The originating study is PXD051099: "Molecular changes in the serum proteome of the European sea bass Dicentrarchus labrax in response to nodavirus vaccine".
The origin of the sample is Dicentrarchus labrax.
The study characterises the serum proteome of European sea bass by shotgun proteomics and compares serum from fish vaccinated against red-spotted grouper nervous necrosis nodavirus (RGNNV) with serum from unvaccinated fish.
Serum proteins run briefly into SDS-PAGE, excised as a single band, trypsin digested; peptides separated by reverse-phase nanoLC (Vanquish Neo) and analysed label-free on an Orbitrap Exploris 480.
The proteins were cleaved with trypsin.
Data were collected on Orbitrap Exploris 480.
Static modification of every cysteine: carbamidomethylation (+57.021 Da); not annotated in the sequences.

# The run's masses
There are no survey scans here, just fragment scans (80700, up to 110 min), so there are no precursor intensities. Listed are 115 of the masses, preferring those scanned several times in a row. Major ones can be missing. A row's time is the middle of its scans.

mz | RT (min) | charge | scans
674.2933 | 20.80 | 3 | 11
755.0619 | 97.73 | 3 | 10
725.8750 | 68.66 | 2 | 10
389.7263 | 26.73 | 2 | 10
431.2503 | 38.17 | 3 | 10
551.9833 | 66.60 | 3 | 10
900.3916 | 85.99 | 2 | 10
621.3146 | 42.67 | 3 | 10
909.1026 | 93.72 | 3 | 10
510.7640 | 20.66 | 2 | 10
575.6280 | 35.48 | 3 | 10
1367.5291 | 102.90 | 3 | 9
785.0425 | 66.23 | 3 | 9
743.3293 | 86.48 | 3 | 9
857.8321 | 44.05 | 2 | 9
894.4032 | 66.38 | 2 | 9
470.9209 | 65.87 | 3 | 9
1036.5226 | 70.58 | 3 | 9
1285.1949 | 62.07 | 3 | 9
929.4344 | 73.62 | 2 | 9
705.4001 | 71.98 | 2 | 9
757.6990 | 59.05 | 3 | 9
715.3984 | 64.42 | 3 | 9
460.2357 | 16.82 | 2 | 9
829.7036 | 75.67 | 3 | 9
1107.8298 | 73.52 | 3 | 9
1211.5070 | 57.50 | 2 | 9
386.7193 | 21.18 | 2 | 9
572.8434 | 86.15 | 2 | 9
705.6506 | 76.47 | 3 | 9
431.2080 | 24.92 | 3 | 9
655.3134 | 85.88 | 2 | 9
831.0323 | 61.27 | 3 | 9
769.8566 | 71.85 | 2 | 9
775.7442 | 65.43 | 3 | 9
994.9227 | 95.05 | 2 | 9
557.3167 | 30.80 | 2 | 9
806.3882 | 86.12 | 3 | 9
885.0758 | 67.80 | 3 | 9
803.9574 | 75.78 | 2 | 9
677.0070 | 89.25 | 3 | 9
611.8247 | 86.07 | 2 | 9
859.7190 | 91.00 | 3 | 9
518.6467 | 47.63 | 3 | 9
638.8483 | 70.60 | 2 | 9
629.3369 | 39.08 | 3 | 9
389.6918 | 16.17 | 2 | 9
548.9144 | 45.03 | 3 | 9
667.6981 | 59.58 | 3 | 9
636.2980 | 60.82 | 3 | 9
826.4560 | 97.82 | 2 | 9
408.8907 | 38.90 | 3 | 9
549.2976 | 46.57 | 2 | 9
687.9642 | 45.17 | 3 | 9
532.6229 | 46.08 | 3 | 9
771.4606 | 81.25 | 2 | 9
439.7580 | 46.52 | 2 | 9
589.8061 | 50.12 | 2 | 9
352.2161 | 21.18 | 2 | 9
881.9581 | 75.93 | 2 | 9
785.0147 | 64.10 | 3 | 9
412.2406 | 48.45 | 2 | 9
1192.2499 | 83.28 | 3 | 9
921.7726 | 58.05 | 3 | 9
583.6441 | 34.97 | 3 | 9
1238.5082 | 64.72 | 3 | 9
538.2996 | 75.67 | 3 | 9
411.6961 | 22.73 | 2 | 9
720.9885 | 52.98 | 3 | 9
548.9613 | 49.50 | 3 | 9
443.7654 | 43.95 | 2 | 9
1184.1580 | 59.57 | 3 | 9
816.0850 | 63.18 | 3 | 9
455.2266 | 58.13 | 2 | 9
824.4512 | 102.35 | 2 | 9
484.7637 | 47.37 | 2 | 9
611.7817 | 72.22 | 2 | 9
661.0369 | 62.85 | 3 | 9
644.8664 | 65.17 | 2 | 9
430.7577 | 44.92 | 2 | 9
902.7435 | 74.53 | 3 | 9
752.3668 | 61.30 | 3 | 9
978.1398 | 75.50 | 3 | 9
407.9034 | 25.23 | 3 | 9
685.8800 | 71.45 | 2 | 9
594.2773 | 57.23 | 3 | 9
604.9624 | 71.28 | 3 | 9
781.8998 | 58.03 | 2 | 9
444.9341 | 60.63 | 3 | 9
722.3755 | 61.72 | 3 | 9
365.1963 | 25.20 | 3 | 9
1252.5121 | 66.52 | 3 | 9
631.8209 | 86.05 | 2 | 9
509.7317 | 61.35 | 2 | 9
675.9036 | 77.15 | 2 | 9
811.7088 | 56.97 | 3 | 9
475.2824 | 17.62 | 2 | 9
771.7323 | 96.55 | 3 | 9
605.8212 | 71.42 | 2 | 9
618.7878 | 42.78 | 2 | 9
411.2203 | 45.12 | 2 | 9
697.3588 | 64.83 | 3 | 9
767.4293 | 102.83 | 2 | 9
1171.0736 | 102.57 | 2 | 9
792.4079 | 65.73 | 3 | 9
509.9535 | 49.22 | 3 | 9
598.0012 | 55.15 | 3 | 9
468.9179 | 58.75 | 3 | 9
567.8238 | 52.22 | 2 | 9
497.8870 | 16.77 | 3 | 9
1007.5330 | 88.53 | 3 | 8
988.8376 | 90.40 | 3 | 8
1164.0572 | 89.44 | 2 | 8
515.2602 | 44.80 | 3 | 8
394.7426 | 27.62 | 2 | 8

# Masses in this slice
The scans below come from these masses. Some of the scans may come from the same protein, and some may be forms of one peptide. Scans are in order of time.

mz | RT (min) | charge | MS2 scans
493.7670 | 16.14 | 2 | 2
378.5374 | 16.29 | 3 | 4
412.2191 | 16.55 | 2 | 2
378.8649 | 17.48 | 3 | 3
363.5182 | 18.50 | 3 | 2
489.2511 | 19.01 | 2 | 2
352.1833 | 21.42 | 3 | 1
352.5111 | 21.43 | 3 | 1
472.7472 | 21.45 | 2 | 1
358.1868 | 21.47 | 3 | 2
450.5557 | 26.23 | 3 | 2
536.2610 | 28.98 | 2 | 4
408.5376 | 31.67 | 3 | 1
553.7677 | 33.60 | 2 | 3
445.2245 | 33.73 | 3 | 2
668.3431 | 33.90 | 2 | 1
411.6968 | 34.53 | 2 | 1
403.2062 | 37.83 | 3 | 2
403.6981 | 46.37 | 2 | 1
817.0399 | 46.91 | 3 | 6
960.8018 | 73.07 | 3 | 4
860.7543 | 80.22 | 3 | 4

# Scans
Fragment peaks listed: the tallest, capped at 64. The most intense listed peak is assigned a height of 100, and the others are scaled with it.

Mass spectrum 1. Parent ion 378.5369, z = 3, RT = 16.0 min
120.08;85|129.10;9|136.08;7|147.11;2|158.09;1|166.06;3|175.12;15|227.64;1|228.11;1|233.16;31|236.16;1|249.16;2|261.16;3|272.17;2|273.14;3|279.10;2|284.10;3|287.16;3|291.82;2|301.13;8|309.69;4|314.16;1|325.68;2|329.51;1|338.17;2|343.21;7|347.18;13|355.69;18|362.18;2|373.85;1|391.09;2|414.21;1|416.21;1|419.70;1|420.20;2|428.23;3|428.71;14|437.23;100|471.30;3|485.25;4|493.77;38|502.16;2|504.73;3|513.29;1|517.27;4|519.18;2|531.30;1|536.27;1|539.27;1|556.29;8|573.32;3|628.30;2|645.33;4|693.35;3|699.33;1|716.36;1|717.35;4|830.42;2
Peptide call: FIYHQNRR
Probability correct: 99%
Source protein: Hephaestin (cp, A0A8C4EKL5)
Peaks accounted for: [(120.08, "imm. F"), (136.08, "imm. Y"), (158.09, "y1-NH3"), (175.12, "y1"), (233.16, "a2"), (261.16, "b2"), (273.14, "internal YH-CO"), (287.16, "y4++"), (291.82, "y6+++"), (301.13, "internal YH"), (329.51, "y7+++"), (347.18, "y5-NH3++"), (355.69, "y5++"), (414.21, "internal IYH"), (428.23, "y3-NH3"), (428.71, "y6-NH3++"), (437.23, "y6++"), (485.25, "y7-NH3++"), (493.77, "y7++"), (536.27, "internal HQNR"), (556.29, "y4-NH3"), (573.32, "y4"), (693.35, "y5-NH3")]

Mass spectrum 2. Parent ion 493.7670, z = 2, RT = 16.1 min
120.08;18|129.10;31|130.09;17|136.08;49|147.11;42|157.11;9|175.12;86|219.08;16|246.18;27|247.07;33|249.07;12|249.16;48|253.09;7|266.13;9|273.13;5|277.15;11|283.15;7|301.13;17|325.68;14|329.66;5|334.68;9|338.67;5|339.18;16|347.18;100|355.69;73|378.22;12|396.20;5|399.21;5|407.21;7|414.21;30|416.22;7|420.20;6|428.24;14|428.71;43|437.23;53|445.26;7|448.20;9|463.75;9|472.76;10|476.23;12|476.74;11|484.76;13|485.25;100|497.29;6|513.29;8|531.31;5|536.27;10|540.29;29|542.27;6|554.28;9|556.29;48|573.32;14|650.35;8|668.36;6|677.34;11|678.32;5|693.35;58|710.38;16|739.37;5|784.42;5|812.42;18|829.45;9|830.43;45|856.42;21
Relative to scan 1, the neutral mass is about 147.07 Da lighter. Recurring here: that scan's y1, y4, y5++ and y6++.
Peptide call: IYHQNRR
Probability correct: 98%
Source protein: Hephaestin (cp, A0A8C4EKL5)
Peaks accounted for: [(136.08, "imm. Y"), (157.11, "y1-H2O"), (175.12, "y1"), (249.16, "a2"), (266.13, "internal HQ"), (273.13, "internal YH-CO"), (277.15, "b2"), (301.13, "internal YH"), (347.18, "y5-NH3++"), (355.69, "y5++"), (396.20, "b3-H2O"), (414.21, "b3"), (428.24, "y3-NH3"), (428.71, "y6-NH3++"), (437.23, "y6++"), (445.26, "y3"), (484.76, "parent-H2O++"), (485.25, "parent-NH3++"), (536.27, "internal HQNR"), (542.27, "b4"), (556.29, "y4-NH3"), (573.32, "y4"), (693.35, "y5-NH3"), (710.38, "y5"), (784.42, "a6"), (812.42, "b6"), (856.42, "y6-NH3")]

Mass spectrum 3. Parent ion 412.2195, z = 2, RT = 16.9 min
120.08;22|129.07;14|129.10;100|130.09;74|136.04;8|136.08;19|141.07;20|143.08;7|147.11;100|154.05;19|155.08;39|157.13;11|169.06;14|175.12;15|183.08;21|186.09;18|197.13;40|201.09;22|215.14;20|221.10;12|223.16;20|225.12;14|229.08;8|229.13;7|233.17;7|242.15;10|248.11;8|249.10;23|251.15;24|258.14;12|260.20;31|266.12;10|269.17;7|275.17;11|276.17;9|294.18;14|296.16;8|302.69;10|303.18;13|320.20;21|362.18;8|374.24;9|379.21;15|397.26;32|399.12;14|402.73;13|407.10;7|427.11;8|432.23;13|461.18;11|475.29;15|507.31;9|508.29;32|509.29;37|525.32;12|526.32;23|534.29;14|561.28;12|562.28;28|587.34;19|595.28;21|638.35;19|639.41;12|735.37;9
Peptide call: ANYTVQK
Probability correct: 99%
Source protein: Hephaestin (cp, A0A8C4EKL5)
Peaks accounted for: [(129.10, "y1-H2O"), (130.09, "y1-NH3"), (136.08, "imm. Y"), (147.11, "y1"), (169.06, "b2-NH3"), (186.09, "b2"), (258.14, "y2-NH3"), (275.17, "y2"), (374.24, "y3"), (475.29, "y4"), (638.35, "y5"), (735.37, "y6-NH3")]

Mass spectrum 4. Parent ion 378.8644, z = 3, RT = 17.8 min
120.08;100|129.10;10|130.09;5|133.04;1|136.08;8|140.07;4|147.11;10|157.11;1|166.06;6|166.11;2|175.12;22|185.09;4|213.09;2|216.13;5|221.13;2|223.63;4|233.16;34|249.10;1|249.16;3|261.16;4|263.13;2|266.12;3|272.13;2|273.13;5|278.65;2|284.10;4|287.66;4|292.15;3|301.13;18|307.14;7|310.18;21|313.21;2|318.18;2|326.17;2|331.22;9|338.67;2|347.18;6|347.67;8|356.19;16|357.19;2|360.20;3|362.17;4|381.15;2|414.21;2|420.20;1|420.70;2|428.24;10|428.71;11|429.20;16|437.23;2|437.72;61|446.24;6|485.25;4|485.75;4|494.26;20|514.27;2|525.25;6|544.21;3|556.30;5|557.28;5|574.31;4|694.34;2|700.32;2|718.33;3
Relative to scan 1, the neutral mass is about 0.98 Da heavier. The peaks in common include scan 1's b2 and y1. Moved by the same mass, divided by the ion's charge: scan 1's y4 to 574.31, y4++ to 287.66, y5++ to 356.19, y6++ to 437.72, y6+++ to 292.15.
Peptide call: FIYHQN(deam)RR
Probability correct: 98%
Source protein: Hephaestin (cp, A0A8C4EKL5)
Peaks accounted for: [(120.08, "imm. F"), (136.08, "imm. Y"), (157.11, "y1-H2O"), (166.11, "y2++"), (175.12, "y1"), (223.63, "y3++"), (233.16, "a2"), (261.16, "b2"), (266.12, "internal HQ"), (272.13, "internal N(deam)R"), (273.13, "internal YH-CO"), (287.66, "y4++"), (292.15, "y6+++"), (301.13, "internal YH"), (313.21, "y2-H2O"), (331.22, "y2"), (347.67, "y5-NH3++"), (356.19, "y5++"), (381.15, "internal HQN(deam)"), (414.21, "internal IYH"), (428.24, "y3-H2O"), (429.20, "y6-NH3++"), (437.72, "y6++"), (446.24, "y3"), (485.75, "y7-NH3++"), (494.26, "y7++"), (544.21, "internal YHQN(deam)"), (557.28, "y4-NH3"), (574.31, "y4"), (694.34, "y5-NH3")]

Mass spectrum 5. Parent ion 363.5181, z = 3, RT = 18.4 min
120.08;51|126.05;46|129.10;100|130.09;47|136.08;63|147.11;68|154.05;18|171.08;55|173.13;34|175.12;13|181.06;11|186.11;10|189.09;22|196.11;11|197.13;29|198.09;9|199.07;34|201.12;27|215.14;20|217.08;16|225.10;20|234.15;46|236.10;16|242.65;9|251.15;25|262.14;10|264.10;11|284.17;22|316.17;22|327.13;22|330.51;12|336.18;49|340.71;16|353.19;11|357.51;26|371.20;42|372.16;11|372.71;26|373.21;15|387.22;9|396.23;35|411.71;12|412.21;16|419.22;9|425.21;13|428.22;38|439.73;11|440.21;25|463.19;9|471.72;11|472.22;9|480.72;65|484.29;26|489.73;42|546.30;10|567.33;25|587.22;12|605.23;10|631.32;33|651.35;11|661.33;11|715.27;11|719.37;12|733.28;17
Peptide call: QSEIM(ox)LHSK
Probability correct: 99%
Source protein: Hephaestin (cp, A0A8C4EKL5)
Peaks accounted for: [(129.10, "y1-H2O"), (130.09, "y1-NH3"), (147.11, "y1"), (186.11, "y3++"), (198.09, "b2-H2O"), (199.07, "b2-NH3"), (234.15, "y2"), (242.65, "y4++"), (284.17, "y5-CH4SO++"), (316.17, "y5++"), (327.13, "b3-H2O"), (340.71, "y6-CH4SO++"), (353.19, "y3-H2O"), (357.51, "parent-H2O+++"), (371.20, "y3"), (372.71, "y6++"), (428.22, "y7-H2O++"), (440.21, "b4-H2O"), (471.72, "b8++"), (484.29, "y4"), (567.33, "y5-CH4SO"), (631.32, "y5")]

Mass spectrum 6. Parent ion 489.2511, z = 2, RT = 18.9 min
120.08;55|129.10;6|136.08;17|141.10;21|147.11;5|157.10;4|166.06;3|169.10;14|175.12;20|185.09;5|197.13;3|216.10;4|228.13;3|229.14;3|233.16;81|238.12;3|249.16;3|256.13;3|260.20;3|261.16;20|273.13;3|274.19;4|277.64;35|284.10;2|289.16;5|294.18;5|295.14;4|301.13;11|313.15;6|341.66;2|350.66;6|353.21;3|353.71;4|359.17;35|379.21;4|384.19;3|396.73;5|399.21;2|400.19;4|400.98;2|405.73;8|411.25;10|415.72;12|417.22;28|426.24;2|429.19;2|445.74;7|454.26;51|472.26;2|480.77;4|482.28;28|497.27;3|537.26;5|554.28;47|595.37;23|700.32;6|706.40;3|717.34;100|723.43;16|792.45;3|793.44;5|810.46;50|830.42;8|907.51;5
Against scan 1, this peptide measures about 156.10 Da lighter. The peaks in common include that scan's b2 and y1. Moved by the same mass, divided by the ion's charge: scan 1's y4 to 417.22 (y3 here), y5++ to 277.64 (y4++ here), y6++ to 359.17 (y5++ here), y7++ to 415.72 (y6++ here).
Peptide call: FIYHQNR
Probability correct: 99%
Source protein: Hephaestin (cp, A0A8C4EKL5)
Peaks accounted for: [(120.08, "imm. F"), (136.08, "imm. Y"), (175.12, "y1"), (233.16, "a2"), (261.16, "b2"), (273.13, "internal YH-CO"), (277.64, "y4++"), (289.16, "y2"), (301.13, "internal YH"), (350.66, "y5-NH3++"), (359.17, "y5++"), (399.21, "y3-H2O"), (400.19, "y3-NH3"), (415.72, "y6++"), (417.22, "y3"), (429.19, "internal YHQ"), (537.26, "y4-NH3"), (554.28, "y4"), (700.32, "y5-NH3"), (717.34, "y5"), (830.42, "y6")]

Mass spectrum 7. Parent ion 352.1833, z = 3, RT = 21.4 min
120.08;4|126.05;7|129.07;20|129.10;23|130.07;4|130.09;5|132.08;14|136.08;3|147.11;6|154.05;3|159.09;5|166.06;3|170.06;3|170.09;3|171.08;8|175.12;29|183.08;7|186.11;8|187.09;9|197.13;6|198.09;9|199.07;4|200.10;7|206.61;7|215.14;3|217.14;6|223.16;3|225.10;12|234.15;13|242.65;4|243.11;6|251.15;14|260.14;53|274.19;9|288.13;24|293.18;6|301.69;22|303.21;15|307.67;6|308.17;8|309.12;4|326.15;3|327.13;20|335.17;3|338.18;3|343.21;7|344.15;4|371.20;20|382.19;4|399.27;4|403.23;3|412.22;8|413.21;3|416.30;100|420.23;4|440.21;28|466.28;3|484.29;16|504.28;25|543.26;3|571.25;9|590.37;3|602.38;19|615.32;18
Relative to scan 5, this peptide measures about 34.00 Da lighter. Recurring here: that scan's y1, y2, y3, y3++, y4 and y4++.
Peptide call: QSE(-h2o)IMLHSK
Probability correct: 85%
Source protein: Hephaestin (cp, A0A8C4EKL5)
Peaks accounted for: [(129.10, "y1-H2O"), (130.09, "y1-NH3"), (147.11, "y1"), (186.11, "y3++"), (198.09, "b2-H2O"), (199.07, "b2-NH3"), (234.15, "y2"), (242.65, "y4++"), (308.17, "y5++"), (309.12, "b3-H2O"), (327.13, "b3"), (338.18, "internal LHS"), (371.20, "y3"), (382.19, "internal MLH"), (412.22, "a4"), (420.23, "y7++"), (440.21, "b4"), (466.28, "y4-H2O"), (484.29, "y4"), (543.26, "a5"), (571.25, "b5")]

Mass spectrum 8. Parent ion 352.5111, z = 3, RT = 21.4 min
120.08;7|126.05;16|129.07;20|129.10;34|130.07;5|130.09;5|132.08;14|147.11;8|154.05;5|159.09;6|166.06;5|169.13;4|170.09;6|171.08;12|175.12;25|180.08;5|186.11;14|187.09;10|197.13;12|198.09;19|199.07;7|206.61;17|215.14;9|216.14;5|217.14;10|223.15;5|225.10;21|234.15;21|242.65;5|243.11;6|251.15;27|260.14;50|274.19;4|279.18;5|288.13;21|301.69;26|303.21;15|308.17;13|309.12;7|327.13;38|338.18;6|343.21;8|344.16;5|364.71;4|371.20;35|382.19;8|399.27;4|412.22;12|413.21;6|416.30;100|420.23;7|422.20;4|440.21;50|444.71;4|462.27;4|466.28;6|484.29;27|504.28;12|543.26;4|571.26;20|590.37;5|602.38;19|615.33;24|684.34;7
Against scan 7, the neutral mass is about 0.98 Da heavier. Recurring here: that scan's y1, y2, y3, y3++, y4, y4++ and y5++.
Peptide call: (pyro)-QSEIMLHSK
Probability correct: 99%
Source protein: Hephaestin (cp, A0A8C4EKL5)
Peaks accounted for: [(129.10, "y1-H2O"), (130.09, "y1-NH3"), (147.11, "y1"), (171.08, "a2"), (186.11, "y3++"), (199.07, "b2"), (216.14, "y2-H2O"), (234.15, "y2"), (242.65, "y4++"), (308.17, "y5++"), (338.18, "internal LHS"), (364.71, "y6++"), (371.20, "y3"), (382.19, "internal MLH"), (420.23, "y7-H2O++"), (466.28, "y4-H2O"), (484.29, "y4"), (615.33, "y5")]

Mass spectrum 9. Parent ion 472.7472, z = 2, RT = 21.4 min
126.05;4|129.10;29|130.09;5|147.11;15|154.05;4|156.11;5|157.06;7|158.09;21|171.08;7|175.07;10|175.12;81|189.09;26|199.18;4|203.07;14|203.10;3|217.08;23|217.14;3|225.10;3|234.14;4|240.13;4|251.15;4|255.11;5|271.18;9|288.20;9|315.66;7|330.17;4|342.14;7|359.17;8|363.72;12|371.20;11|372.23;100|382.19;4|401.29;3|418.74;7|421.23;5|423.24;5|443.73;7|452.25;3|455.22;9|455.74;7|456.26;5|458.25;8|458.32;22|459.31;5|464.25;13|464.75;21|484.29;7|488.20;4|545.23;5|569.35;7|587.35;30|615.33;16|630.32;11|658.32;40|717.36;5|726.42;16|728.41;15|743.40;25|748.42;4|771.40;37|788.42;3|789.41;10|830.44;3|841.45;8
Against scan 7, the neutral mass is about 110.05 Da lighter. The peaks in common include that scan's y1, y2, y3 and y4. Shifted by that mass: scan 7's b3 to 217.08 (b2 here), b4 to 330.17 (b3 here).
Peptide call: SEIMLHSK
Probability correct: 99%
Source protein: Hephaestin (cp, A0A8C4EKL5)
Peaks accounted for: [(129.10, "y1-H2O"), (130.09, "y1-NH3"), (147.11, "y1"), (189.09, "a2"), (217.08, "b2"), (234.14, "y2"), (330.17, "b3"), (371.20, "y3"), (484.29, "y4"), (615.33, "y5"), (728.41, "y6")]

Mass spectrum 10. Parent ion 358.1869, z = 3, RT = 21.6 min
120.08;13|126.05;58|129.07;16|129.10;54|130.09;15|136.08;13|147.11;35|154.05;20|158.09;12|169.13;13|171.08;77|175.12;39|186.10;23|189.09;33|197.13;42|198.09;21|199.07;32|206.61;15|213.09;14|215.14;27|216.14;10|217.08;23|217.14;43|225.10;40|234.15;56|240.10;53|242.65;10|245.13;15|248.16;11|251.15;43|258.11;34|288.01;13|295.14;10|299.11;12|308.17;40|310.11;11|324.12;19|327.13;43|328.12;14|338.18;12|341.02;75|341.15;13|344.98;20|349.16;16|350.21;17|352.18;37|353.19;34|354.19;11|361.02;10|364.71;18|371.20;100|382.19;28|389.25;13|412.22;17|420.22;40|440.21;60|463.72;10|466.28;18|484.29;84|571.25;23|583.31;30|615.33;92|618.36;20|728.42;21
Against scan 5, the neutral mass is about 15.99 Da lighter. The peaks in common include that scan's y1, y2, y3, y3++, y4 and y4++. Moved by the same mass, divided by the ion's charge: that scan's b8++ to 463.72, y5 to 615.33, y5++ to 308.17, y6++ to 364.71.
Peptide call: QSEIMLHSK
Probability correct: 99%
Source protein: Hephaestin (cp, A0A8C4EKL5)
Peaks accounted for: [(129.10, "y1-H2O"), (130.09, "y1-NH3"), (147.11, "y1"), (186.10, "y3++"), (189.09, "internal SE-CO"), (198.09, "b2-H2O"), (199.07, "b2-NH3"), (216.14, "y2-H2O"), (217.08, "internal SE"), (225.10, "internal HS"), (234.15, "y2"), (242.65, "y4++"), (251.15, "internal LH"), (308.17, "y5++"), (327.13, "b3-H2O"), (328.12, "b3-NH3"), (338.18, "internal LHS"), (352.18, "parent-H2O+++"), (353.19, "y3-H2O"), (364.71, "y6++"), (371.20, "y3"), (382.19, "internal MLH"), (420.22, "y7-H2O++"), (440.21, "b4-H2O"), (463.72, "b8++"), (466.28, "y4-H2O"), (484.29, "y4"), (571.25, "b5-H2O"), (615.33, "y5"), (728.42, "y6")]

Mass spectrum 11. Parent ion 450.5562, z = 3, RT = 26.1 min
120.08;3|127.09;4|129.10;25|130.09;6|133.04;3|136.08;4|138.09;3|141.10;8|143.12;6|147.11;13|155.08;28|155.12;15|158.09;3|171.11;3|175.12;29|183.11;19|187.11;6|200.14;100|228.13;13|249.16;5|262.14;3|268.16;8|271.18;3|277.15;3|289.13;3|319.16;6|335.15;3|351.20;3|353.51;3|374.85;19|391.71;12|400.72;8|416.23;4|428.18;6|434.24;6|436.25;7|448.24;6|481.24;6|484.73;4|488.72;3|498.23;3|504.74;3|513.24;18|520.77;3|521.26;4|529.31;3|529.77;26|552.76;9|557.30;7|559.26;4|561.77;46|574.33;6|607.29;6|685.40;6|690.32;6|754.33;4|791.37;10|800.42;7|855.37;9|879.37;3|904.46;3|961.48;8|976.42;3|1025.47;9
Peptide call: NLPGLTM(ox)CKGDK
Probability correct: 99%
Source protein: Hephaestin (cp, A0A8C4EKL5)
Peaks accounted for: [(127.09, "internal PG-CO"), (129.10, "y1-H2O"), (130.09, "y1-NH3"), (133.04, "imm. C(cam)"), (143.12, "internal GL-CO"), (147.11, "y1"), (155.08, "internal PG"), (171.11, "internal GL"), (200.14, "a2"), (228.13, "b2"), (262.14, "y2"), (268.16, "internal LPG"), (289.13, "internal CK"), (319.16, "y3"), (374.85, "y10+++"), (428.18, "y7++"), (481.24, "y9-CH4SO++"), (484.73, "y8++"), (504.74, "y9-NH3++"), (513.24, "y9++"), (529.77, "y10-CH4SO++"), (552.76, "y10-H2O++"), (561.77, "y10++"), (607.29, "y5"), (690.32, "y6-CH4SO"), (754.33, "y6"), (791.37, "y7-CH4SO"), (855.37, "y7"), (904.46, "y8-CH4SO"), (961.48, "y9-CH4SO"), (1025.47, "y9")]

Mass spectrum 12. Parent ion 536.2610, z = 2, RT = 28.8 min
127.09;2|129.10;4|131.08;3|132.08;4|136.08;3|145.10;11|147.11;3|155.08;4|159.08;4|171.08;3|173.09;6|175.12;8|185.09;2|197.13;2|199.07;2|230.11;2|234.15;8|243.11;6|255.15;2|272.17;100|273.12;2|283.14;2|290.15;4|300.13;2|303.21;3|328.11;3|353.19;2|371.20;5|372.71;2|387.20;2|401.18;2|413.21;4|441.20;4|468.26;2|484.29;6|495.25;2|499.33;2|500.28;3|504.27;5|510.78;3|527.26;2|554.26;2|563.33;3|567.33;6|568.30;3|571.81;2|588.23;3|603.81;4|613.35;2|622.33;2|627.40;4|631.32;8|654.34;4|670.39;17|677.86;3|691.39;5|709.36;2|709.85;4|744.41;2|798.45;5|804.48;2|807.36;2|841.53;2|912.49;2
Against scan 8, this peptide measures about 16.00 Da heavier. Shared peaks include scan 8's b2, y1, y2, y3 and y4. Shifted by that mass, divided by the ion's charge: that scan's y5 to 631.32, y6++ to 372.71.
Peptide call: (pyro)-QSEIM(ox)LHSK
Probability correct: 99%
Source protein: Hephaestin (cp, A0A8C4EKL5)
Peaks accounted for: [(129.10, "y1-H2O"), (147.11, "y1"), (171.08, "a2"), (199.07, "b2"), (234.15, "y2"), (328.11, "b3"), (353.19, "y3-H2O"), (371.20, "y3"), (372.71, "y6++"), (413.21, "a4"), (441.20, "b4"), (484.29, "y4"), (567.33, "y5-CH4SO"), (588.23, "b5"), (631.32, "y5"), (744.41, "y6")]
Likely also present: ASNQGLIDPR [z=2] - b2 159.08, y1 175.12, y2 272.17, b3 273.12, y3 387.20, b4 401.18, y6 670.39, y7 798.45, y8 912.49

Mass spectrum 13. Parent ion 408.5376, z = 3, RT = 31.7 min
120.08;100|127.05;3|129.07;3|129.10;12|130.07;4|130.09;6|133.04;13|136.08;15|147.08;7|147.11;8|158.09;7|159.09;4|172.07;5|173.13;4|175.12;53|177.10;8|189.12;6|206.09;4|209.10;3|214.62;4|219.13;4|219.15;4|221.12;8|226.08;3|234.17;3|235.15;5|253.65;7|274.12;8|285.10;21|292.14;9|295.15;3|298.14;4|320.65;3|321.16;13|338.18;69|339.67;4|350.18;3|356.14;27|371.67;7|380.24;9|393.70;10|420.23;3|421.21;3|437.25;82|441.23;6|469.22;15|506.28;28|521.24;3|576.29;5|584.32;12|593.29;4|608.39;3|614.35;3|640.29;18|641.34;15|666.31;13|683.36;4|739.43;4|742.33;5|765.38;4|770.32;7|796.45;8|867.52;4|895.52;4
Peptide call: M(ox)HAINGFVYR
Probability correct: 99%
Source protein: Hephaestin (cp, A0A8C4EKL5)
Peaks accounted for: [(120.08, "imm. F"), (136.08, "imm. Y"), (158.09, "y1-NH3"), (172.07, "internal NG"), (175.12, "y1"), (209.10, "internal HA"), (219.13, "y3++"), (285.10, "b2"), (292.14, "b5++"), (320.65, "b6++"), (321.16, "y2-NH3"), (338.18, "y2"), (356.14, "b3"), (420.23, "y3-NH3"), (437.25, "y3"), (441.23, "a4"), (469.22, "b4"), (576.29, "b6-CH4SO"), (584.32, "y4"), (640.29, "b6"), (641.34, "y5"), (770.32, "b7-NH3")]

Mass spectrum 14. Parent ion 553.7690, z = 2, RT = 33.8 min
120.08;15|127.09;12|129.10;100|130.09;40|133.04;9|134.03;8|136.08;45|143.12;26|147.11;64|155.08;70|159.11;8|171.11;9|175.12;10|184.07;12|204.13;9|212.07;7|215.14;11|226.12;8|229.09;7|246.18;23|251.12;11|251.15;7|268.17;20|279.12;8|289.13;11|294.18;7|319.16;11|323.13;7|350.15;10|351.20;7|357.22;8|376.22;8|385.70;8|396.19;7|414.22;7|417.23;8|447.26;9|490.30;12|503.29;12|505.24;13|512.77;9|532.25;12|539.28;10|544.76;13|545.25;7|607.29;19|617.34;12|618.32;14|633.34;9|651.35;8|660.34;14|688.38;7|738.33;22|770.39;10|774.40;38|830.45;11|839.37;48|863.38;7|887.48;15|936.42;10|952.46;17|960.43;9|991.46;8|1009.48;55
Compared with scan 11, this peptide measures about 243.12 Da lighter. Shared peaks include that scan's y1, y3 and y5.
Peptide call: PGLTMCKGDK
Probability correct: 99%
Source protein: Hephaestin (cp, A0A8C4EKL5)
Peaks accounted for: [(127.09, "a2"), (129.10, "y1-H2O"), (130.09, "y1-NH3"), (133.04, "imm. C(cam)"), (143.12, "internal GL-CO"), (147.11, "y1"), (155.08, "b2"), (171.11, "internal GL"), (215.14, "internal LT"), (268.17, "b3"), (289.13, "internal CK"), (319.16, "y3"), (351.20, "b4-H2O"), (447.26, "y4"), (505.24, "y9++"), (544.76, "parent-H2O++"), (545.25, "parent-NH3++"), (607.29, "y5"), (738.33, "y6"), (839.37, "y7"), (952.46, "y8"), (960.43, "b9"), (1009.48, "y9")]

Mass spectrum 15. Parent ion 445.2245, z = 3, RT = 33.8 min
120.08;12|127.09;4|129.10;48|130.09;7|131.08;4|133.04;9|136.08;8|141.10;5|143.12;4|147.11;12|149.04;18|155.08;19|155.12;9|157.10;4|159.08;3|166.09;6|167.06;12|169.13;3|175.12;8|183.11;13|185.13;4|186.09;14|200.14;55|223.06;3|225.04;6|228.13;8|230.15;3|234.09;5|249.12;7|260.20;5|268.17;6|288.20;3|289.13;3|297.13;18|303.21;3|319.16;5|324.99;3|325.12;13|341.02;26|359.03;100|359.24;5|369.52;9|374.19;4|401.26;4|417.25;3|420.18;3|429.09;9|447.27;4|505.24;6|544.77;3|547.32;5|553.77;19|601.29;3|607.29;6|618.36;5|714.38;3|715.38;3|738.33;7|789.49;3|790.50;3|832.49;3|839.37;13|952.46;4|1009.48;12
Relative to scan 11, the neutral mass is about 16.00 Da lighter. The peaks in common include that scan's b2, y1, y3 and y5. Moved by the same mass, divided by the ion's charge: that scan's y6 to 738.33, y7 to 839.37, y9 to 1009.48, y9++ to 505.24, y10++ to 553.77.
Peptide call: NLPGLTMCKGDK
Probability correct: 99%
Source protein: Hephaestin (cp, A0A8C4EKL5)
Peaks accounted for: [(129.10, "y1-H2O"), (130.09, "y1-NH3"), (133.04, "imm. C(cam)"), (147.11, "y1"), (200.14, "a2"), (228.13, "b2"), (268.17, "internal LPG"), (319.16, "y3"), (369.52, "y10+++"), (505.24, "y9++"), (544.77, "y10-H2O++"), (553.77, "y10++"), (607.29, "y5"), (738.33, "y6"), (839.37, "y7"), (952.46, "y8"), (1009.48, "y9")]

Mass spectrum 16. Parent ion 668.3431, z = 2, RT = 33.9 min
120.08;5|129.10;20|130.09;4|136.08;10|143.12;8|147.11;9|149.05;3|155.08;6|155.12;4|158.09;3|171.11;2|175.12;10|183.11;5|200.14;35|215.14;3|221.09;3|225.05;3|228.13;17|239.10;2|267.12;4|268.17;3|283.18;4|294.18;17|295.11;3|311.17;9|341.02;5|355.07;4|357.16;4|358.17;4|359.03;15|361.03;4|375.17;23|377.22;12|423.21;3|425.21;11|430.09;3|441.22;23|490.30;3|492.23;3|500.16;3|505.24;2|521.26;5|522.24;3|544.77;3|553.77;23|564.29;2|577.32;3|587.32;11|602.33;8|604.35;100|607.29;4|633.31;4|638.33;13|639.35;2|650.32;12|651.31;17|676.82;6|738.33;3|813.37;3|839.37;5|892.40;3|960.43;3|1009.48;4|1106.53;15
Peptide call: NLPGLTMCKGDK via the M+2 peak
Probability correct: 90%
Source protein: Hephaestin (cp, A0A8C4EKL5)
Peaks accounted for: [(129.10, "y1-H2O"), (130.09, "y1-NH3"), (147.11, "y1"), (200.14, "a2"), (228.13, "b2"), (268.17, "internal LPG"), (505.24, "y9++"), (544.77, "y10-H2O++"), (553.77, "y10++"), (607.29, "y5"), (738.33, "y6"), (839.37, "y7"), (1009.48, "y9"), (1106.53, "y10")]

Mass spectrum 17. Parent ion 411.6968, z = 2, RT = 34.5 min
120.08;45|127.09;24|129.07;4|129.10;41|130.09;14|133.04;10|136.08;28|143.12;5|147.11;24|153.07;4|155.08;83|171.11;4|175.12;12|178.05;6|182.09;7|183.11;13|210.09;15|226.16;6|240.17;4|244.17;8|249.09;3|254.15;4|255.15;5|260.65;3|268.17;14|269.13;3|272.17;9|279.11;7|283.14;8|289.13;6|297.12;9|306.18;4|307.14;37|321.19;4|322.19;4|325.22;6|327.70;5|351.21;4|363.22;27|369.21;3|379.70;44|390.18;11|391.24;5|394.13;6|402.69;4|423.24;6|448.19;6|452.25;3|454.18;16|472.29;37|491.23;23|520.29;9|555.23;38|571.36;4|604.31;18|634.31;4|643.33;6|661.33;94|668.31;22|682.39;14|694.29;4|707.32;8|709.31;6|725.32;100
Against scan 14, this peptide measures about 284.14 Da lighter. The peaks in common include scan 14's b2, b3 and y1. Moved by the same mass: that scan's y6 to 454.18 (y3 here), y7 to 555.23 (y4 here), y8 to 668.31 (y5 here).
Peptide call: PGLTM(ox)CK
Probability correct: 99%
Source protein: Hephaestin (cp, A0A8C4EKL5)
Peaks accounted for: [(127.09, "a2"), (129.10, "y1-H2O"), (130.09, "y1-NH3"), (133.04, "imm. C(cam)"), (147.11, "y1"), (155.08, "b2"), (240.17, "a3"), (268.17, "b3"), (289.13, "y2-H2O"), (307.14, "y2"), (351.21, "b4-H2O"), (369.21, "b4"), (379.70, "parent-CH4SO++"), (390.18, "y3-CH4SO"), (402.69, "parent-H2O++"), (452.25, "b5-CH4SO"), (454.18, "y3"), (491.23, "y4-CH4SO"), (555.23, "y4"), (604.31, "y5-CH4SO"), (661.33, "y6-CH4SO"), (668.31, "y5"), (707.32, "y6-H2O")]

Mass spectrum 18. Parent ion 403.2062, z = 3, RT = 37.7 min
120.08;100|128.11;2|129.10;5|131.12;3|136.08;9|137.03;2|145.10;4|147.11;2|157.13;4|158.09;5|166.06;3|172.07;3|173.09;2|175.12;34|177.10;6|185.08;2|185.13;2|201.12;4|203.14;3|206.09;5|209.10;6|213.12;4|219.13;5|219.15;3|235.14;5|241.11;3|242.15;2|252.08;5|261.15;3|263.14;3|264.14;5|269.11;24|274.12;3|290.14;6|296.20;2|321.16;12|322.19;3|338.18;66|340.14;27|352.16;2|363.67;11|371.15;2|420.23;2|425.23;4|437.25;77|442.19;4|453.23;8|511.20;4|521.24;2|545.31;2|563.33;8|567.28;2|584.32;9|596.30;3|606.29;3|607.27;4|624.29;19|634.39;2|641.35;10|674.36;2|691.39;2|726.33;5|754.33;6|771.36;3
Relative to scan 13, the neutral mass is about 15.99 Da lighter. The peaks in common include that scan's y1, y2, y3, y3++, y4 and y5. Shifted by that mass: that scan's b2 to 269.11, b3 to 340.14, b4 to 453.23, b6 to 624.29.
Peptide call: MHAINGFVYR
Probability correct: 99%
Source protein: Hephaestin (cp, A0A8C4EKL5)
Peaks accounted for: [(120.08, "imm. F"), (136.08, "imm. Y"), (157.13, "internal AI-CO"), (158.09, "y1-NH3"), (172.07, "internal NG"), (175.12, "y1"), (185.13, "internal AI"), (209.10, "internal HA"), (219.13, "y3++"), (235.14, "internal VY-CO"), (241.11, "a2"), (263.14, "internal VY"), (269.11, "b2"), (321.16, "y2-NH3"), (322.19, "internal HAI"), (338.18, "y2"), (340.14, "b3"), (420.23, "y3-NH3"), (425.23, "a4"), (437.25, "y3"), (453.23, "b4"), (567.28, "b5"), (584.32, "y4"), (596.30, "a6"), (606.29, "b6-H2O"), (607.27, "b6-NH3"), (624.29, "b6"), (641.35, "y5"), (754.33, "b7-NH3"), (771.36, "b7")]

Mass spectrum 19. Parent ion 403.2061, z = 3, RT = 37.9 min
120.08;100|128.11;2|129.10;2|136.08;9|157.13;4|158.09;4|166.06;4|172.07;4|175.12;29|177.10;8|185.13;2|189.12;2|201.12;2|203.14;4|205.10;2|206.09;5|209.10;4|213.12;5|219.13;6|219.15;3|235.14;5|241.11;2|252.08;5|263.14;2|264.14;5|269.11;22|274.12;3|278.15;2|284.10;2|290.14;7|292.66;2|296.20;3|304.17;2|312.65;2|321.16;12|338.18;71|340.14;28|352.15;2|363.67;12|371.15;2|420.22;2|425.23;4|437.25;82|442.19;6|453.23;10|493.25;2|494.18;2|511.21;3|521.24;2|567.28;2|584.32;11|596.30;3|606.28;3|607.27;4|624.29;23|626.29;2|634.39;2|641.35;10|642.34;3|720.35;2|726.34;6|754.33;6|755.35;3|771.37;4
Same precursor as scan 18 and at about the same time. Shared peaks include that scan's b3, b4, b6, y1, y2, y3, y3++ and y4.
Peptide call: MHAINGFVYR
Probability correct: 99%
Source protein: Hephaestin (cp, A0A8C4EKL5)
Peaks accounted for: [(120.08, "imm. F"), (136.08, "imm. Y"), (157.13, "internal AI-CO"), (158.09, "y1-NH3"), (172.07, "internal NG"), (175.12, "y1"), (177.10, "internal GF-CO"), (185.13, "internal AI"), (205.10, "internal GF"), (209.10, "internal HA"), (219.13, "y3++"), (241.11, "a2"), (269.11, "b2"), (292.66, "y4++"), (312.65, "b6++"), (321.16, "y2-NH3"), (338.18, "y2"), (340.14, "b3"), (420.22, "y3-NH3"), (425.23, "a4"), (437.25, "y3"), (453.23, "b4"), (584.32, "y4"), (596.30, "a6"), (606.28, "b6-H2O"), (607.27, "b6-NH3"), (624.29, "b6"), (754.33, "b7-NH3")]

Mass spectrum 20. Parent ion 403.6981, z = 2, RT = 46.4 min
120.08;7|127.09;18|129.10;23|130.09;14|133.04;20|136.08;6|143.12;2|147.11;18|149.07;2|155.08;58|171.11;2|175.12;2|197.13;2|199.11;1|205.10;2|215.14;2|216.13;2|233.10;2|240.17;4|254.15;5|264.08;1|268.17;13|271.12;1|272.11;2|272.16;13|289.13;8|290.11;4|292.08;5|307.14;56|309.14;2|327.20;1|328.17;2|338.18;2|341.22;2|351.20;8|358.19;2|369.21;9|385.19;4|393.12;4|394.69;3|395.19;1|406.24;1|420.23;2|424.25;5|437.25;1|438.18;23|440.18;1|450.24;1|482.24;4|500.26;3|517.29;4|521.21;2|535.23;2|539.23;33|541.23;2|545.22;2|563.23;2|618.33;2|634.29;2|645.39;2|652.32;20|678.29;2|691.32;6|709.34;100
Compared with scan 17, the neutral mass is about 16.00 Da lighter. Shared peaks include that scan's b2, b3, b4, y1 and y2. Shifted by that mass: scan 17's y3 to 438.18, y4 to 539.23, y5 to 652.32.
Peptide call: PGLTMCK
Probability correct: 99%
Source protein: Hephaestin (cp, A0A8C4EKL5)
Peaks accounted for: [(127.09, "a2"), (129.10, "y1-H2O"), (130.09, "y1-NH3"), (133.04, "imm. C(cam)"), (143.12, "internal GL-CO"), (147.11, "y1"), (155.08, "b2"), (171.11, "internal GL"), (197.13, "internal LT-H2O"), (205.10, "internal TM-CO"), (215.14, "internal LT"), (233.10, "internal TM"), (240.17, "a3"), (254.15, "internal GLT-H2O"), (264.08, "internal MC-CO"), (268.17, "b3"), (272.16, "internal GLT"), (289.13, "y2-H2O"), (290.11, "y2-NH3"), (292.08, "internal MC"), (307.14, "y2"), (341.22, "a4"), (351.20, "b4-H2O"), (369.21, "b4"), (393.12, "internal TMC"), (394.69, "parent-H2O++"), (395.19, "parent-NH3++"), (438.18, "y3"), (482.24, "b5-H2O"), (500.26, "b5"), (539.23, "y4"), (652.32, "y5"), (691.32, "y6-H2O"), (709.34, "y6")]

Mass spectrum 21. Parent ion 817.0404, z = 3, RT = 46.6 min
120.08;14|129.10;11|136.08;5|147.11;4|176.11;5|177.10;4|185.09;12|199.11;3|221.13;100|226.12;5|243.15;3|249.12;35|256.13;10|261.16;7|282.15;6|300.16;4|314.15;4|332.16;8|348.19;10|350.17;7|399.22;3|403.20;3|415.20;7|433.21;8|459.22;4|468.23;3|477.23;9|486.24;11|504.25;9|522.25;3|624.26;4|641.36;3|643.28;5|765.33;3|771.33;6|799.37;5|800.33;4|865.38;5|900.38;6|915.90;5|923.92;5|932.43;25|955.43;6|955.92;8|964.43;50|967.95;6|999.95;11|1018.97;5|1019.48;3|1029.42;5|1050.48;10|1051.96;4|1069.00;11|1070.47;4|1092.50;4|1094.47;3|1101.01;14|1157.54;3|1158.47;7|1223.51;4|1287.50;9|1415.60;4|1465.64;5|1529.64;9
Peptide call: TFTTAPTTVNKEEEEFM(ox)ESNK
Probability correct: 99%
Source protein: Hephaestin (cp, A0A8C4EKL5)
Peaks accounted for: [(120.08, "imm. F"), (129.10, "y1-H2O"), (147.11, "y1"), (199.11, "internal PT"), (221.13, "a2"), (243.15, "y2-H2O"), (249.12, "b2"), (261.16, "y2"), (282.15, "internal PTT-H2O"), (300.16, "internal PTT"), (332.16, "b3-H2O"), (348.19, "y3"), (350.17, "b3"), (399.22, "internal PTTV"), (433.21, "b4-H2O"), (459.22, "y4-H2O"), (477.23, "y4"), (504.25, "b5-H2O"), (522.25, "b5"), (624.26, "y5"), (641.36, "internal PTTVNK"), (765.33, "y12++"), (771.33, "y6"), (865.38, "y14++"), (900.38, "y7"), (915.90, "y15++"), (932.43, "y16-CH4SO++"), (955.43, "y16-H2O++"), (955.92, "y16-NH3++"), (964.43, "y16++"), (967.95, "y17-CH4SO++"), (999.95, "y17++"), (1029.42, "y8"), (1050.48, "y18++"), (1069.00, "y19-CH4SO++"), (1092.50, "y19-NH3++"), (1094.47, "y9-CH4SO"), (1101.01, "y19++"), (1158.47, "y9"), (1223.51, "y10-CH4SO"), (1287.50, "y10"), (1415.60, "y11"), (1465.64, "y12-CH4SO"), (1529.64, "y12")]

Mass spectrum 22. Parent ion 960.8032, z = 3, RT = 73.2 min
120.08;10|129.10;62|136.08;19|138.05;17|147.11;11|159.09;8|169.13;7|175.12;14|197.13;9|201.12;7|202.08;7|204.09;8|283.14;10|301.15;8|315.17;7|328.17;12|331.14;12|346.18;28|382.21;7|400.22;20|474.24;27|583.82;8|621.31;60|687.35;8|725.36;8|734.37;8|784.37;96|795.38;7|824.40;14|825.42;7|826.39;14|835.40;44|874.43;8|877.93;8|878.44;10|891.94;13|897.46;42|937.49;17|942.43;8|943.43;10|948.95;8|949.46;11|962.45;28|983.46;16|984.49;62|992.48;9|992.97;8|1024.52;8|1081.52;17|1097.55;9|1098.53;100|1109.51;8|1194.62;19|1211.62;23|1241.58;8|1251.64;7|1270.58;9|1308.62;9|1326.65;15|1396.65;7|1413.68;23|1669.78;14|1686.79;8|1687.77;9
Peptide call: GDKVTWHLSGLGSESDINSLYFQGNR
Probability correct: 99%
Source protein: Hephaestin (cp, A0A8C4EKL5)
Peaks accounted for: [(120.08, "imm. F"), (136.08, "imm. Y"), (159.09, "imm. W"), (175.12, "y1"), (201.12, "internal VT"), (202.08, "internal NS"), (283.14, "b3-H2O"), (301.15, "b3"), (315.17, "internal INS"), (346.18, "y3"), (382.21, "b4-H2O"), (400.22, "b4"), (474.24, "y4"), (621.31, "y5"), (687.35, "b6"), (725.36, "b14-H2O++"), (734.37, "b14++"), (784.37, "y6"), (824.40, "b7"), (826.39, "b16-H2O++"), (835.40, "b16++"), (891.94, "b17++"), (897.46, "y7"), (937.49, "b8"), (948.95, "b18++"), (983.46, "b19-H2O++"), (984.49, "y8"), (992.48, "b19++"), (1024.52, "b9"), (1081.52, "y9-NH3"), (1098.53, "y9"), (1194.62, "b11"), (1211.62, "y10"), (1251.64, "b12"), (1308.62, "y11-H2O"), (1326.65, "y11"), (1396.65, "y12-NH3"), (1413.68, "y12"), (1669.78, "b16"), (1686.79, "y15")]

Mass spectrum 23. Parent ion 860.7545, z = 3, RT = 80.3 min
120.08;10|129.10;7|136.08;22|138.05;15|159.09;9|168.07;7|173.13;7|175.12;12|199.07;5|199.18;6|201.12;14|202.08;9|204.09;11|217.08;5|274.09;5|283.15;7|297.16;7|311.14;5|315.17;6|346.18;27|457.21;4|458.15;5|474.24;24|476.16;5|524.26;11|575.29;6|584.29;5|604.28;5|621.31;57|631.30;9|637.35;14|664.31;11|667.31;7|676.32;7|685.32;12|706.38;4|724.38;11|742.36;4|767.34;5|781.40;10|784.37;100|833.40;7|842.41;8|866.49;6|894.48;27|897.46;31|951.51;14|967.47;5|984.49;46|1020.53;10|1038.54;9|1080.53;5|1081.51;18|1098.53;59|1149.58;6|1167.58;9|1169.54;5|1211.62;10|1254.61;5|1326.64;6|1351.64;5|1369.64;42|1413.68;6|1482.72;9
Compared with scan 22, the neutral mass is about 300.15 Da lighter. Recurring here: scan 22's y5, y6, y7, y8, y9, y10, y11 and y12. Moved by the same mass: that scan's b7 to 524.26 (b4 here), b8 to 637.35 (b5 here), b9 to 724.38 (b6 here), b11 to 894.48 (b8 here), b12 to 951.51 (b9 here).
Peptide call: VTWHLSGLGSESDINSLYFQGNR
Probability correct: 99%
Source protein: Hephaestin (cp, A0A8C4EKL5)
Peaks accounted for: [(120.08, "imm. F"), (136.08, "imm. Y"), (159.09, "imm. W"), (173.13, "a2"), (175.12, "y1"), (199.07, "internal SE-H2O"), (201.12, "b2"), (202.08, "internal NS"), (217.08, "internal SE"), (283.15, "internal YF-CO"), (297.16, "internal INS-H2O"), (311.14, "internal YF"), (315.17, "internal INS"), (346.18, "y3"), (457.21, "y4-NH3"), (474.24, "y4"), (524.26, "b4"), (575.29, "b11-H2O++"), (584.29, "b11++"), (604.28, "y5-NH3"), (621.31, "y5"), (637.35, "b5"), (676.32, "b13-H2O++"), (685.32, "b13++"), (724.38, "b6"), (767.34, "y6-NH3"), (781.40, "b7"), (784.37, "y6"), (833.40, "b16-H2O++"), (842.41, "b16++"), (866.49, "a8"), (894.48, "b8"), (897.46, "y7"), (951.51, "b9"), (967.47, "y8-NH3"), (984.49, "y8"), (1020.53, "b10-H2O"), (1038.54, "b10"), (1080.53, "y9-H2O"), (1081.51, "y9-NH3"), (1098.53, "y9"), (1149.58, "b11-H2O"), (1167.58, "b11"), (1211.62, "y10"), (1254.61, "b12"), (1326.64, "y11"), (1369.64, "b13"), (1413.68, "y12"), (1482.72, "b14")]

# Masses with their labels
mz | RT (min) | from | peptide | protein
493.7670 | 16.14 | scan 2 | IYHQNRR | Hephaestin (A0A8C4EKL5)
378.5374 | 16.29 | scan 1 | FIYHQNRR | Hephaestin (A0A8C4EKL5)
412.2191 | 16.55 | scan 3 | ANYTVQK | Hephaestin (A0A8C4EKL5)
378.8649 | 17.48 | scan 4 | FIYHQN(deam)RR | Hephaestin (A0A8C4EKL5)
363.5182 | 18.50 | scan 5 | QSEIM(ox)LHSK | Hephaestin (A0A8C4EKL5)
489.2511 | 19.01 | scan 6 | FIYHQNR | Hephaestin (A0A8C4EKL5)
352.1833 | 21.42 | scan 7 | QSE(-h2o)IMLHSK | Hephaestin (A0A8C4EKL5)
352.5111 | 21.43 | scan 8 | (pyro)-QSEIMLHSK | Hephaestin (A0A8C4EKL5)
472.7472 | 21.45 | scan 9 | SEIMLHSK | Hephaestin (A0A8C4EKL5)
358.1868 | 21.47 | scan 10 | QSEIMLHSK | Hephaestin (A0A8C4EKL5)
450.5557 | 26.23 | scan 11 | NLPGLTM(ox)CKGDK | Hephaestin (A0A8C4EKL5)
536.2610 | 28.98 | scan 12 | (pyro)-QSEIM(ox)LHSK | Hephaestin (A0A8C4EKL5)
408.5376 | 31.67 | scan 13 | M(ox)HAINGFVYR | Hephaestin (A0A8C4EKL5)
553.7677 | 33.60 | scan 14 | PGLTMCKGDK | Hephaestin (A0A8C4EKL5)
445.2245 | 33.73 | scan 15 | NLPGLTMCKGDK | Hephaestin (A0A8C4EKL5)
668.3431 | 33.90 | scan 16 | NLPGLTMCKGDK via the M+2 peak | Hephaestin (A0A8C4EKL5)
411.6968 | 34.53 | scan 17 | PGLTM(ox)CK | Hephaestin (A0A8C4EKL5)
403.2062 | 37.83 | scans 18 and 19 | MHAINGFVYR | Hephaestin (A0A8C4EKL5)
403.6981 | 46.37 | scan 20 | PGLTMCK | Hephaestin (A0A8C4EKL5)
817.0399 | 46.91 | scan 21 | TFTTAPTTVNKEEEEFM(ox)ESNK | Hephaestin (A0A8C4EKL5)
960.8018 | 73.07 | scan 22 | GDKVTWHLSGLGSESDINSLYFQGNR | Hephaestin (A0A8C4EKL5)
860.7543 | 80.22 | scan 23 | VTWHLSGLGSESDINSLYFQGNR | Hephaestin (A0A8C4EKL5)

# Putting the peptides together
- Scans 1, 2, 3, 4, 5, 6, 7, 8, 9, 10, 11, 12, 13, 14, 15, 16, 17, 18, 19, 20, 21, 22 and 23: 13 peptides of Hephaestin (cp, A0A8C4EKL5). These scans cover residues 604-677, 716-722 and 729-737 of its 1073 residues.